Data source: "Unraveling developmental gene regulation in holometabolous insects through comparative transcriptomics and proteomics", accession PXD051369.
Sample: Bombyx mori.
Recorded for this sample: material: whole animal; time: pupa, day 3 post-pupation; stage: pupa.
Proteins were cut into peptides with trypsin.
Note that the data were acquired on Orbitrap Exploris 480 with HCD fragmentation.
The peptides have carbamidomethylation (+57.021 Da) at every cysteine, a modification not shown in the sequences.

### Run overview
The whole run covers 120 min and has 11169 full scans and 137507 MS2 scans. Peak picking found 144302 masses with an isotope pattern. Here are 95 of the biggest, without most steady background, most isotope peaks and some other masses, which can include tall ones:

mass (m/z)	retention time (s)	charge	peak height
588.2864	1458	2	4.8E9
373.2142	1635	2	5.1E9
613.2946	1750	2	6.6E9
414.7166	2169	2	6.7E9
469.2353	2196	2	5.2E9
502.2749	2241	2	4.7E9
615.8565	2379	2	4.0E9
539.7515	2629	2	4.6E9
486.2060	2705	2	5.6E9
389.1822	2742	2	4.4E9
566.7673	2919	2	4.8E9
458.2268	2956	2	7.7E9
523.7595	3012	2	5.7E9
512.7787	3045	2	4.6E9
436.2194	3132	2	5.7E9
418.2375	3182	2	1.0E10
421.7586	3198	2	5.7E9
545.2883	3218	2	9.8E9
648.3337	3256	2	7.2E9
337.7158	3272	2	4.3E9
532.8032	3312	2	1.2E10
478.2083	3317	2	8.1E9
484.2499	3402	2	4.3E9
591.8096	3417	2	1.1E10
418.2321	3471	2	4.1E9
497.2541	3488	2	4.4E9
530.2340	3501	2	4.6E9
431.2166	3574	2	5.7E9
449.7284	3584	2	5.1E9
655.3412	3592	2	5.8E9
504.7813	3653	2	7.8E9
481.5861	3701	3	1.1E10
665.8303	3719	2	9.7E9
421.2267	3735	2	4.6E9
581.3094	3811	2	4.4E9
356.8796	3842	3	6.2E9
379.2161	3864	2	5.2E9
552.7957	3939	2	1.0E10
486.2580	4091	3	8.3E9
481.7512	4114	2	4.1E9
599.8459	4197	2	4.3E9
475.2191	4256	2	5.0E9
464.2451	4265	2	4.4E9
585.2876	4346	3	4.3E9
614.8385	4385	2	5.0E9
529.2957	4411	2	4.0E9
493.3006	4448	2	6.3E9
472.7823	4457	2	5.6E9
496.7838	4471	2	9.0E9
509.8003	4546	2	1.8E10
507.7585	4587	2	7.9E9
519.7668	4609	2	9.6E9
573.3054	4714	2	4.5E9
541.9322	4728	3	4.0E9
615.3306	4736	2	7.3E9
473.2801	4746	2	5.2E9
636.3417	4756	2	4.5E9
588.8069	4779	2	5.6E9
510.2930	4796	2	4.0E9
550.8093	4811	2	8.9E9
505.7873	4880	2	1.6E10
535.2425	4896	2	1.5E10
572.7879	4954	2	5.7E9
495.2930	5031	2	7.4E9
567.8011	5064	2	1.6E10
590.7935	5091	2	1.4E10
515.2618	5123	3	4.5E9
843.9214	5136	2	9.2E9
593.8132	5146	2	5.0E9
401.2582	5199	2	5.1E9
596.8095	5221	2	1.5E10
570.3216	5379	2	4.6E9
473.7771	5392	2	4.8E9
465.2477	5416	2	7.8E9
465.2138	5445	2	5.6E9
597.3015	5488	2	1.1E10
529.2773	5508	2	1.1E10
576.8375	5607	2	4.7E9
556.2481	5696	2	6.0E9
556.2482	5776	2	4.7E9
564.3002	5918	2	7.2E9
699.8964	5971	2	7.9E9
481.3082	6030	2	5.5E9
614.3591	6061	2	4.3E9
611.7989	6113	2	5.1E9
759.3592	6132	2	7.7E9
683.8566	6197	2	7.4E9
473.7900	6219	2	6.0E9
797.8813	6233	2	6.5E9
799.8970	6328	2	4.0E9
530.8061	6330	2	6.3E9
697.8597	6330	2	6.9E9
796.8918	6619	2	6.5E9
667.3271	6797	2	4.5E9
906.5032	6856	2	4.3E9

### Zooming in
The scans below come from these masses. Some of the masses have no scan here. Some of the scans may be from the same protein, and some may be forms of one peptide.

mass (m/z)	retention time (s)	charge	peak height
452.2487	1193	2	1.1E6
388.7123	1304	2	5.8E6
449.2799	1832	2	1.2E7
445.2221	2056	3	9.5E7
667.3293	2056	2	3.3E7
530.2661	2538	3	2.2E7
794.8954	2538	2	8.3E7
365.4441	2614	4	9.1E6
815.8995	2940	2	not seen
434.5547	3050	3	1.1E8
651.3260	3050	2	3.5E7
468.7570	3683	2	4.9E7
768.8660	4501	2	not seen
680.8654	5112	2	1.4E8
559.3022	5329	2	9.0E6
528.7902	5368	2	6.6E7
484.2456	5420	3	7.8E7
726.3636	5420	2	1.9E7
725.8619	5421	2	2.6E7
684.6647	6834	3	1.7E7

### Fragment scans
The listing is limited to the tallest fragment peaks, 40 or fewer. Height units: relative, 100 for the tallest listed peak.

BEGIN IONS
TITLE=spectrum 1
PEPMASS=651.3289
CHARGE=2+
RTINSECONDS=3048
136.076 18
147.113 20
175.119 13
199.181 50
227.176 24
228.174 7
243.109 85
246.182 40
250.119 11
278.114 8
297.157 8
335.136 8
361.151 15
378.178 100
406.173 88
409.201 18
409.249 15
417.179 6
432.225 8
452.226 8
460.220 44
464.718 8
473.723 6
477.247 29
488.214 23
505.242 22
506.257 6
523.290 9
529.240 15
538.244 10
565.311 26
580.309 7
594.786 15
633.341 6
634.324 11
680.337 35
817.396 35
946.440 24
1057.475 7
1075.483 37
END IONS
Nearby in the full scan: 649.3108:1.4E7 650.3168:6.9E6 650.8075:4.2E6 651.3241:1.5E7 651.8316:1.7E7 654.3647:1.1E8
Annotated peaks:
y1	175.119
y3	452.226
y4	565.311
y5	680.337
y6	817.396
y6++	409.201
y7	946.440
y7++	473.723
y8	1075.483
y8++	538.244
y9++	594.786
b2	227.176
y7-H2O++	464.718
y8-H2O	1057.475
y8-H2O++	529.240
a2	199.181
immonium Y	136.076
What it could be:
#1 LLEEHDLNYR - 0.99

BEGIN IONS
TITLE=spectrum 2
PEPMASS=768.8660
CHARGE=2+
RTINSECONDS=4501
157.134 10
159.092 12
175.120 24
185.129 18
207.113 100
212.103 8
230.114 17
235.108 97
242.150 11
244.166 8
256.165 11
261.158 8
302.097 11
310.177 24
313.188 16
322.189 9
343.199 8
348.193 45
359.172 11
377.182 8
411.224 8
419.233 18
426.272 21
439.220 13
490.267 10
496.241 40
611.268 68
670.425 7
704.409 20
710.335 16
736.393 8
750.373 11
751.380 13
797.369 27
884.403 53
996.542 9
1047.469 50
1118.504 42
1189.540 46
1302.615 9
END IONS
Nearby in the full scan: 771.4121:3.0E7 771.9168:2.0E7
Annotated peaks:
y2	310.177
y3	439.220
y4	496.241
y5	611.268
y6	710.335
y7	797.369
y8	884.403
y9	1047.469
y10	1118.504
y11	1189.540
y12	1302.615
b2	235.108
b3	348.193
b4	419.233
b5	490.267
a2	207.113
int IA-CO	157.134
int IA	185.129
int IAA	256.165
int FI	261.158
int N(+0.98)GE	302.097
What it could be:
#1 SFIAAYSSVN(+0.98)GEYK - 0.99

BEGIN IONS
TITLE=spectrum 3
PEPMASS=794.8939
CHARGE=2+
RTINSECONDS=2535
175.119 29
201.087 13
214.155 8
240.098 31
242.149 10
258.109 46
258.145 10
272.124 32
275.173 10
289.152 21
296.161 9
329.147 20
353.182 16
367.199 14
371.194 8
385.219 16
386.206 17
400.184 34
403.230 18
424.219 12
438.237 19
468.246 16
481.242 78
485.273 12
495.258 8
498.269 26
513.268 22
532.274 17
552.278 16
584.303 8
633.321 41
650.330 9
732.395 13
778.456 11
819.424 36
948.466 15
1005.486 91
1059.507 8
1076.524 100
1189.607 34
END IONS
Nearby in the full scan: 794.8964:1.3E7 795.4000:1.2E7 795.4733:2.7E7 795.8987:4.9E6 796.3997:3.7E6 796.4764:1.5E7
Annotated peaks:
y2	275.173
y3	403.230
y4	532.274
y5	633.321
y6	732.395
y7	819.424
y8	948.466
y9	1005.486
y10	1076.524
y11	1189.607
b3	272.124
b4	400.184
b5	513.268
b6	584.303
y2-NH3	258.145
y3-H2O	385.219
y3-NH3	386.206
y10-NH3	1059.507
y12-H2O++	650.330
b5-H2O	495.258
a5	485.273
int AE	201.087
int QL-CO	214.155
int EQ-H2O	240.098
int QL	242.149
int EQ	258.109
int AEQ	329.147
int EQL-H2O	353.182
int EQL	371.194
What it could be:
#1 AAEQLAGESVTEQQK - 0.99

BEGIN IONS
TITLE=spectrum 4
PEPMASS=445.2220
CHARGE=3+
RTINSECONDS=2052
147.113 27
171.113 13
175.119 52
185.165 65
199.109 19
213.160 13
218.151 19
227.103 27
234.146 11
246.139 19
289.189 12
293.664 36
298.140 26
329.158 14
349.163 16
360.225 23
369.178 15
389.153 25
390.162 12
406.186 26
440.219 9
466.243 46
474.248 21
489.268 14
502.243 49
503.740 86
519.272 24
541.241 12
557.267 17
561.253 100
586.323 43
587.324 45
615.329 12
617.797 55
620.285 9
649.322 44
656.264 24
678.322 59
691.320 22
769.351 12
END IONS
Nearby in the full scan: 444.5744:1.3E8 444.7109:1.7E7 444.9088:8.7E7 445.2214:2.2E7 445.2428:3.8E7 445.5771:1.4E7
Annotated peaks:
y1	175.119
y3	466.243
y5	678.322
y8++	503.740
y9++	561.253
y10++	617.797
b2	213.160
a2	185.165
int DGR	329.158
What it could be:
#1 VLDGRDPDYQR - 0.99

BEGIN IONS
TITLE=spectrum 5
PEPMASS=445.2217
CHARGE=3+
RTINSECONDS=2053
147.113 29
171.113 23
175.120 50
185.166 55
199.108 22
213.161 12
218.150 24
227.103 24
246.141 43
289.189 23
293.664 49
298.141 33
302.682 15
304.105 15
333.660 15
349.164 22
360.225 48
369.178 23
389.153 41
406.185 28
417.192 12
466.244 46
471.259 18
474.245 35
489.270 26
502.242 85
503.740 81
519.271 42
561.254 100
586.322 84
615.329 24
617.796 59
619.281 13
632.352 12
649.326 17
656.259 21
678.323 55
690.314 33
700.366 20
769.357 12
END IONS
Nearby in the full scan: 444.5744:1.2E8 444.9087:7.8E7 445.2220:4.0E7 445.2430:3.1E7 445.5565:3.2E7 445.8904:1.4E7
Same precursor as scan 4 and at about the same time. The peaks in common include scan 4's b2, y1, y3, y5, y8++, y9++ and y10++.
Annotated peaks:
y1	175.120
y3	466.244
y5	678.323
y8++	503.740
y9++	561.254
y10++	617.796
b2	213.161
a2	185.166
What it could be:
#1 VLDGRDPDYQR - 0.99

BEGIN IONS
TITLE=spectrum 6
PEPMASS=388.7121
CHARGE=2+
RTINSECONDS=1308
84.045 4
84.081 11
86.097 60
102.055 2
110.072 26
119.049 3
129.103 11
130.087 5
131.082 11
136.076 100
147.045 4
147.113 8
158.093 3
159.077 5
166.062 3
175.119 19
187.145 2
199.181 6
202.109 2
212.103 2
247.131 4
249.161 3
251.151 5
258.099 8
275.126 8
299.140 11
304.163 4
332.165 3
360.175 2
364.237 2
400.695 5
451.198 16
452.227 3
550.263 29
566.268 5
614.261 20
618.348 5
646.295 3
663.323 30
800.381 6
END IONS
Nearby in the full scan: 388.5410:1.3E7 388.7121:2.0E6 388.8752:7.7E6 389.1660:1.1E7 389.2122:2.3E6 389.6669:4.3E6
Annotated peaks:
y1	147.113
y6	618.348
b2	159.077
y1-H2O	129.103
y1-NH3	130.087
b3-H2O	212.103
a2	131.082
immonium E-H2O	84.045
immonium K-NH3	84.081
immonium L/I	86.097
immonium E	102.055
What it could be:
#1 SAAEGTLK - 0.90

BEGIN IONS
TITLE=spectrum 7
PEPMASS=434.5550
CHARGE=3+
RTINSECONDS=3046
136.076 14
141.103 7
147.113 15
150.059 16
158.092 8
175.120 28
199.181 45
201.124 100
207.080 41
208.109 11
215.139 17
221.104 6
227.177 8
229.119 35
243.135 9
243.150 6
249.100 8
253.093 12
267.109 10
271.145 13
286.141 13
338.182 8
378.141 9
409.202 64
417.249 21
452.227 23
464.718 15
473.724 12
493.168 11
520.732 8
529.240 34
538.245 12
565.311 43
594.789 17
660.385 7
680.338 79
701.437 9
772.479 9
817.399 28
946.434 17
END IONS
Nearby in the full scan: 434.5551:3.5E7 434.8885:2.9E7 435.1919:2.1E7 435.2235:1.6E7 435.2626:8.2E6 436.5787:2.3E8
The same neutral mass as scan 1, in a different charge state and at about the same time. Recurring here: that scan's y4, y5, y6, y6++, y7, y7++, y8++ and y9++.
Annotated peaks:
y1	175.120
y2	338.182
y3	452.227
y4	565.311
y5	680.338
y6	817.399
y6++	409.202
y7	946.434
y7++	473.724
y8++	538.245
y9++	594.789
b2	227.177
y1-NH3	158.092
y7-H2O++	464.718
y8-H2O++	529.240
a2	199.181
int DL-CO	201.124
int LE-CO	215.139
int DL	229.119
int LE	243.135
int EH-H2O	249.100
int HD	253.093
int EH	267.109
immonium Y	136.076
What it could be:
#1 LLEEHDLNYR - 0.99

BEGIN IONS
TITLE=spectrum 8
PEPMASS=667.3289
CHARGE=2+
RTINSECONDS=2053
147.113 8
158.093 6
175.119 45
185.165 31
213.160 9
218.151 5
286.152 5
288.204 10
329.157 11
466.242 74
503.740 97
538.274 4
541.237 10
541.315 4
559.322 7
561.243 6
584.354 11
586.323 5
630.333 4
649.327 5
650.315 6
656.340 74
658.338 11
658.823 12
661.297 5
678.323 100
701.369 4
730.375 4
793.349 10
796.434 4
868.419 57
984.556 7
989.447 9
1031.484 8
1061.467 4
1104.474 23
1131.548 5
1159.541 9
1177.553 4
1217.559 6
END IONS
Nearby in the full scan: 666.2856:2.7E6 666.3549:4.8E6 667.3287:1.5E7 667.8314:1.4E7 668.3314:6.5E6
Same neutral mass as scan 5, in a different charge state and at about the same time. The peaks in common include scan 5's b2, y1, y3, y5 and y8++.
Annotated peaks:
y1	175.119
y3	466.242
y5	678.323
y6	793.349
y8++	503.740
b2	213.160
b5	541.315
b6	656.340
b8	868.419
b9	1031.484
b10	1159.541
y1-NH3	158.093
y2-NH3	286.152
y5-NH3	661.297
y8-NH3	989.447
y9-NH3	1104.474
y10-NH3	1217.559
a2	185.165
a10	1131.548
precursor-NH3++	658.823
int DGR	329.157
What it could be:
#1 VLDGRDPDYQR - 0.99

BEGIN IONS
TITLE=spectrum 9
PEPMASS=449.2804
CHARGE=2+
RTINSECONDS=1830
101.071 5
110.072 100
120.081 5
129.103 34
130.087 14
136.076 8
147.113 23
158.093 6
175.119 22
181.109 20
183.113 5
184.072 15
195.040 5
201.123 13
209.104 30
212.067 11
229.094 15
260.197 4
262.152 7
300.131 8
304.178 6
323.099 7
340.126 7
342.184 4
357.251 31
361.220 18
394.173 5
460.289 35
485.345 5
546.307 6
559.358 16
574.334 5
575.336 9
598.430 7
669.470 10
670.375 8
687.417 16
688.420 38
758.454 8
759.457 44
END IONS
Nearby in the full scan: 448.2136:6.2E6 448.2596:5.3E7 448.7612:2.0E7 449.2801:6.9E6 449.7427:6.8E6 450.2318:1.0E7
Annotated peaks:
y1	147.113
y2	260.197
y3	357.251
y4	485.345
y5	598.430
y6	669.470
b2	229.094
b3	300.131
y1-H2O	129.103
y1-NH3	130.087
b2-NH3	212.067
b5-H2O++	262.152
What it could be:
#1 NNALKPLK - 0.99

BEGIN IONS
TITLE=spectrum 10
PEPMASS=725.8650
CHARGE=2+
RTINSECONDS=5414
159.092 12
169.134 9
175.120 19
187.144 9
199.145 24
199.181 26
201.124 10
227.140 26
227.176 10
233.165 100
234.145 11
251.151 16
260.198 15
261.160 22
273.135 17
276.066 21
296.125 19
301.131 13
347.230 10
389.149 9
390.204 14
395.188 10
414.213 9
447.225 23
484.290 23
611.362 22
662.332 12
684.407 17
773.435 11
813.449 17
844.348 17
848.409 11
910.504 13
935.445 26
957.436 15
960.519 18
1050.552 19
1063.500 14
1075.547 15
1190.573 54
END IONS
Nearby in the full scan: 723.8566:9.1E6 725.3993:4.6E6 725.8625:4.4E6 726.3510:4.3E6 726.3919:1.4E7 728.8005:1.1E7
Annotated peaks:
y2	234.145
y3	347.230
y4	484.290
y6	684.407
y7	813.449
y8	960.519
y9	1075.547
y10	1190.573
b2	261.160
a2	233.165
What it could be:
#1 FLDDFESLHLSK - 0.99

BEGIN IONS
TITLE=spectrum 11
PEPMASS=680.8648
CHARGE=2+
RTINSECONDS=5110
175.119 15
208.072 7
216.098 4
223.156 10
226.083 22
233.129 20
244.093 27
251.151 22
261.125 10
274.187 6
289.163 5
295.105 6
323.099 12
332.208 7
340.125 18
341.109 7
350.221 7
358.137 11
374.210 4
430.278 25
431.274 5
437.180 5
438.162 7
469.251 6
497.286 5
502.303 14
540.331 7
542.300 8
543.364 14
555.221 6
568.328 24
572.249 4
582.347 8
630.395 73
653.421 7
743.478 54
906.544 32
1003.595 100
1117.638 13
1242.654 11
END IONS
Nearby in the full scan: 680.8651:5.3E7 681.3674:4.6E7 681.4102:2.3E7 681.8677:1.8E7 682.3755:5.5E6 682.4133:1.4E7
Annotated peaks:
y1	175.119
y2	274.187
y4	430.278
y5	543.364
y6	630.395
y7	743.478
y8	906.544
y9	1003.595
y9++	502.303
y10	1117.638
b2	244.093
b3	358.137
b2-H2O	226.083
b3-H2O	340.125
b3-NH3	341.109
b4-H2O	437.180
b4-NH3	438.162
a2	216.098
int PY-CO	233.129
int PY	261.125
int PYL	374.210
What it could be:
#1 ENNPYLSLGVVR - 0.99

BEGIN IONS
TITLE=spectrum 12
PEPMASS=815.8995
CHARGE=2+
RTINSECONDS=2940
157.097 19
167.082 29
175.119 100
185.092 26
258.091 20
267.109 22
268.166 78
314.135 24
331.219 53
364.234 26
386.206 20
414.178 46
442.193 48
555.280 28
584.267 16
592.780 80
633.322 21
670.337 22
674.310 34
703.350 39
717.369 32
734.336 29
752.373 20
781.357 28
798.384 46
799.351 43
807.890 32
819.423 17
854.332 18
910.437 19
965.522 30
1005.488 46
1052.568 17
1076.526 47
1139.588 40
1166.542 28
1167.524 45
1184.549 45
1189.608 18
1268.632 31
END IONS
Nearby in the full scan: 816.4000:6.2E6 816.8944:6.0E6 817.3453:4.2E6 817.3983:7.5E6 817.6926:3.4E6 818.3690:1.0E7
Compared with scan 3, this peptide measures about 42.01 Da heavier. Shared peaks include that scan's y5, y7, y9, y10 and y11. Shifted by that mass: that scan's b3 to 314.135, b4 to 442.193, b5 to 555.280.
Annotated peaks:
y5	633.322
y7	819.423
y9	1005.488
y10	1076.526
y11	1189.608
b2	185.092
b3	314.135
b4	442.193
b5	555.280
y3-NH3	386.206
b2-H2O	167.082
a2	157.097
What it could be:
#1 (+42.01)-AAEQLAGESVTEQQK - 0.85
#2 none of these - 0.15

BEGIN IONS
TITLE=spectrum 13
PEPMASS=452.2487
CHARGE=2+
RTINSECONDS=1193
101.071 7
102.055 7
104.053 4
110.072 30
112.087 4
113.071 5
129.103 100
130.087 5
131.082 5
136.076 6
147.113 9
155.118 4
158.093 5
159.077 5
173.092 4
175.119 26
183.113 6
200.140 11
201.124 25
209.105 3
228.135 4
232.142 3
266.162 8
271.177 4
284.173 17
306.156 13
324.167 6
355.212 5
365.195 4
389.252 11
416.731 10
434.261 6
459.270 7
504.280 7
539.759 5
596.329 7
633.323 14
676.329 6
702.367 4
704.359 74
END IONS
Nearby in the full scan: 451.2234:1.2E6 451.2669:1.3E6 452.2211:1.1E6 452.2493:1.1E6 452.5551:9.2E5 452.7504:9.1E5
Annotated peaks:
y1	175.119
y3	389.252
y4	504.280
y5	633.323
y6	704.359
y7++	416.731
b2	200.140
b3	271.177
b7++	365.195
y1-NH3	158.093
b2-NH3	183.113
immonium E	102.055
immonium R-NH3	112.087
What it could be:
#1 AKAEDTLR - 0.99

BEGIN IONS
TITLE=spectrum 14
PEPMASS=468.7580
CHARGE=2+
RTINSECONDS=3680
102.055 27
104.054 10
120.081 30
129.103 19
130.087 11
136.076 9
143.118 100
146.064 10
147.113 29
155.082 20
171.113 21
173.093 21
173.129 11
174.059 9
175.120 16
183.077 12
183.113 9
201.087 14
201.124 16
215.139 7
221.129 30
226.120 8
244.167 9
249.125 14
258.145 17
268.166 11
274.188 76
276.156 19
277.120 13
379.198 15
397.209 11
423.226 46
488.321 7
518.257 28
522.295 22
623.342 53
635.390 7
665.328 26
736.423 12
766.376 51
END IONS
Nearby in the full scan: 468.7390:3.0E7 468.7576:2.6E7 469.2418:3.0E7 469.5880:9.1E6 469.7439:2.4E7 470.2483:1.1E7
Annotated peaks:
y1	147.113
y2	276.156
y3	423.226
y4	522.295
y5	623.342
y6	736.423
b2	201.087
y1-H2O	129.103
y1-NH3	130.087
y2-H2O	258.145
b2-H2O	183.077
b4-H2O	397.209
a1	102.055
a2	173.093
immonium F	120.081
What it could be:
#1 EAITVFEK - 0.99

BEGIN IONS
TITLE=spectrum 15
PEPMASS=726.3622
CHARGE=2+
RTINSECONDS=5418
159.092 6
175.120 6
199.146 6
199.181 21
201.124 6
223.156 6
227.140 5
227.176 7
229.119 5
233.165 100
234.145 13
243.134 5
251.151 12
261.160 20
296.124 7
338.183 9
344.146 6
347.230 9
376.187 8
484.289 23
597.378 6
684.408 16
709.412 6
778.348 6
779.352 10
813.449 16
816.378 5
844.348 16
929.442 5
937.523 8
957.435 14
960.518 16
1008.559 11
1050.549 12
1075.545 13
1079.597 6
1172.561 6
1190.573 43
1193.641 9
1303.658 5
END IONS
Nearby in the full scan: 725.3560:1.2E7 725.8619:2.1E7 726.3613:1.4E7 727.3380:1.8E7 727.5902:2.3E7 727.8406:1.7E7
Annotated peaks:
y2	234.145
y3	347.230
y4	484.289
y5	597.378
y6	684.408
y7	813.449
y8	960.518
y9	1075.545
y10	1190.573
y11	1303.658
b2	261.160
b3	376.187
y10-H2O	1172.561
a2	233.165
int SL	201.124
int LH-CO	223.156
int LD	229.119
int LH	251.151
int SLH	338.183
int LDD	344.146
What it could be:
#1 FLDDFESLHLSK selected as M+1 - 0.90

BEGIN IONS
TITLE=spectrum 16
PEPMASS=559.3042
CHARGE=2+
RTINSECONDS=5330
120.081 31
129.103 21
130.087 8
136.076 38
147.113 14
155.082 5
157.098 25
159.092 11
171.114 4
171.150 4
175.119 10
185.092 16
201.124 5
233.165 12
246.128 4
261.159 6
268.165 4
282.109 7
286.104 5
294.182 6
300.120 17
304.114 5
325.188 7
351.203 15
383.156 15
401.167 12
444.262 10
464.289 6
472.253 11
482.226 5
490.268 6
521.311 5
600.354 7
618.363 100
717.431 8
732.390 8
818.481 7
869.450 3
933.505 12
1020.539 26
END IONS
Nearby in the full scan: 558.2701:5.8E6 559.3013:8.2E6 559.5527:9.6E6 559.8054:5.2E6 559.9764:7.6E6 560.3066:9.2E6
Annotated peaks:
y1	147.113
y2	294.182
y3	351.203
y4	464.289
y5	521.311
y5++	261.159
y6	618.363
y7	717.431
y8	818.481
y9	933.505
y10	1020.539
b2	185.092
b3	300.120
b4	401.167
y1-H2O	129.103
y1-NH3	130.087
b3-H2O	282.109
b4-H2O	383.156
b5-H2O	482.226
a2	157.098
int PG	155.082
int GL	171.114
int TV	201.124
int PGL	268.165
int SDT-H2O	286.104
int SDT	304.114
int PGLG	325.188
int PGLGF	472.253
immonium F	120.081
What it could be:
#1 PSDTVPGLGFK - 0.90

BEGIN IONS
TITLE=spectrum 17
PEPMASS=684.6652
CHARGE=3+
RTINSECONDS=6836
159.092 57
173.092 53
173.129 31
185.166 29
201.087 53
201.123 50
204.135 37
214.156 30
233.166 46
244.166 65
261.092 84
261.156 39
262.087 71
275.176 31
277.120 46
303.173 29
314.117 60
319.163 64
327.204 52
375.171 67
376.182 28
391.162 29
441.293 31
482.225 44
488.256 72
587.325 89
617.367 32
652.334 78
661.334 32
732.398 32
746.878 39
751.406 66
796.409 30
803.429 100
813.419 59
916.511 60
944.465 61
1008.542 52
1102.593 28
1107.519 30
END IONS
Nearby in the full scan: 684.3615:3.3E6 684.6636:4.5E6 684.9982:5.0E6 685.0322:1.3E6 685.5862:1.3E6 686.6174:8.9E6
Annotated peaks:
y2	261.156
y5	617.367
y6	732.398
y7	803.429
y8	916.511
y9	1102.593
y12++	746.878
y13++	796.409
b2	201.087
b3-H2O	314.117
a2	173.092
int FEN	391.162
immonium W	159.092
What it could be:
#1 EAMEVFENWLADLDKNK - 0.99

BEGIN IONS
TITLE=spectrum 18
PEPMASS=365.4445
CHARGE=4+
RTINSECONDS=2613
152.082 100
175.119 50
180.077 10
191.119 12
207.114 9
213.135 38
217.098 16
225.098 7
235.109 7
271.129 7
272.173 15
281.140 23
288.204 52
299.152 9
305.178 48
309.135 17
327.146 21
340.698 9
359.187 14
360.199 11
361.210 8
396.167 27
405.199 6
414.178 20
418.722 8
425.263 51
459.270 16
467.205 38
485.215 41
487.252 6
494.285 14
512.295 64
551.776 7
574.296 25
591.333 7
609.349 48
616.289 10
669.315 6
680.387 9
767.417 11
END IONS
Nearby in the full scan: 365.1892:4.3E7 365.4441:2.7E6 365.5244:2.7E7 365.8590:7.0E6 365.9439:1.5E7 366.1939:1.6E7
Annotated peaks:
y1	175.119
y3	494.285
y5++	361.210
y6++	418.722
y7++	487.252
y8++	551.776
y9++	616.289
What it could be:
#1 LLEEHDLNYRR selected as M+1 - 0.90

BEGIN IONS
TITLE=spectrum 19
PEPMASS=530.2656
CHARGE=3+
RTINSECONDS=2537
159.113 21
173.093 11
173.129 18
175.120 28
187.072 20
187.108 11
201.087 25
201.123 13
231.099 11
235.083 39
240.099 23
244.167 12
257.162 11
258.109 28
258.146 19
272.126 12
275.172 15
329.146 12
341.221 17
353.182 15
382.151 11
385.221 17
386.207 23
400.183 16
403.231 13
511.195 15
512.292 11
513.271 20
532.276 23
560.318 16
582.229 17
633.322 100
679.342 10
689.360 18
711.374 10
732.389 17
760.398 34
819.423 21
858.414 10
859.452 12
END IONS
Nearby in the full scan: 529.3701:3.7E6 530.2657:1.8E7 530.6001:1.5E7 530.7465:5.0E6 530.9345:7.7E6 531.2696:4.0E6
Same neutral mass as scan 3, in a different charge state and at about the same time. Recurring here: that scan's b4, b5, y2, y3, y4, y5, y6 and y7.
Annotated peaks:
y2	275.172
y3	403.231
y4	532.276
y5	633.322
y6	732.389
y7	819.423
b3	272.126
b4	400.183
b5	513.271
y2-H2O	257.162
y2-NH3	258.146
y3-H2O	385.221
y3-NH3	386.207
int AGE-H2O	240.099
int AGE	258.109
int AEQ	329.146
What it could be:
#1 AAEQLAGESVTEQQK - 0.99

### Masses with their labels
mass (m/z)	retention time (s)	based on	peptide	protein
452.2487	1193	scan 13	AKAEDTLR	Uncharacterized protein (A0A8R2DKW3)
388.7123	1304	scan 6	SAAEGTLK	Uncharacterized protein (A0A8R2DKW3)
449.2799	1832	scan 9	NNALKPLK	Uncharacterized protein (A0A8R2DKW3)
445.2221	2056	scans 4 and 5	VLDGRDPDYQR	Uncharacterized protein (A0A8R2DKW3)
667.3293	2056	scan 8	VLDGRDPDYQR	Uncharacterized protein (A0A8R2DKW3)
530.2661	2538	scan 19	AAEQLAGESVTEQQK	Uncharacterized protein (A0A8R2DKW3)
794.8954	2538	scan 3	AAEQLAGESVTEQQK	Uncharacterized protein (A0A8R2DKW3)
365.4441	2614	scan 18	LLEEHDLNYRR selected as M+1	Uncharacterized protein (A0A8R2DKW3)
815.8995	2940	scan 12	(+42.01)-AAEQLAGESVTEQQK	Uncharacterized protein (A0A8R2DKW3)
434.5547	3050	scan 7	LLEEHDLNYR	Uncharacterized protein (A0A8R2DKW3)
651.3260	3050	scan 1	LLEEHDLNYR	Uncharacterized protein (A0A8R2DKW3)
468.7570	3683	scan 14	EAITVFEK	Uncharacterized protein (A0A8R2DKW3)
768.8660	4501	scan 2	SFIAAYSSVN(+0.98)GEYK	Uncharacterized protein (A0A8R2DKW3)
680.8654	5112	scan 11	ENNPYLSLGVVR	Uncharacterized protein (A0A8R2DKW3)
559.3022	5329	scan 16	PSDTVPGLGFK	Uncharacterized protein (A0A8R2DKW3)
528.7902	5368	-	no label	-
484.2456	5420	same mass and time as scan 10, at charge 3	FLDDFESLHLSK	Uncharacterized protein (A0A8R2DKW3)
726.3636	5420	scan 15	FLDDFESLHLSK selected as M+1	Uncharacterized protein (A0A8R2DKW3)
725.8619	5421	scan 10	FLDDFESLHLSK	Uncharacterized protein (A0A8R2DKW3)
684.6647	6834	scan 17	EAMEVFENWLADLDKNK	Uncharacterized protein (A0A8R2DKW3)

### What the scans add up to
- Scans 1, 2, 3, 4, 5, 6, 7, 8, 9, 10, 11, 12, 13, 14, 15, 16, 17, 18 and 19: 13 peptides of Uncharacterized protein (101739385, A0A8R2DKW3). These scans cover residues 20-38, 66-82, 122-132, 135-153, 181-241 and 260-267 of its 331 residues.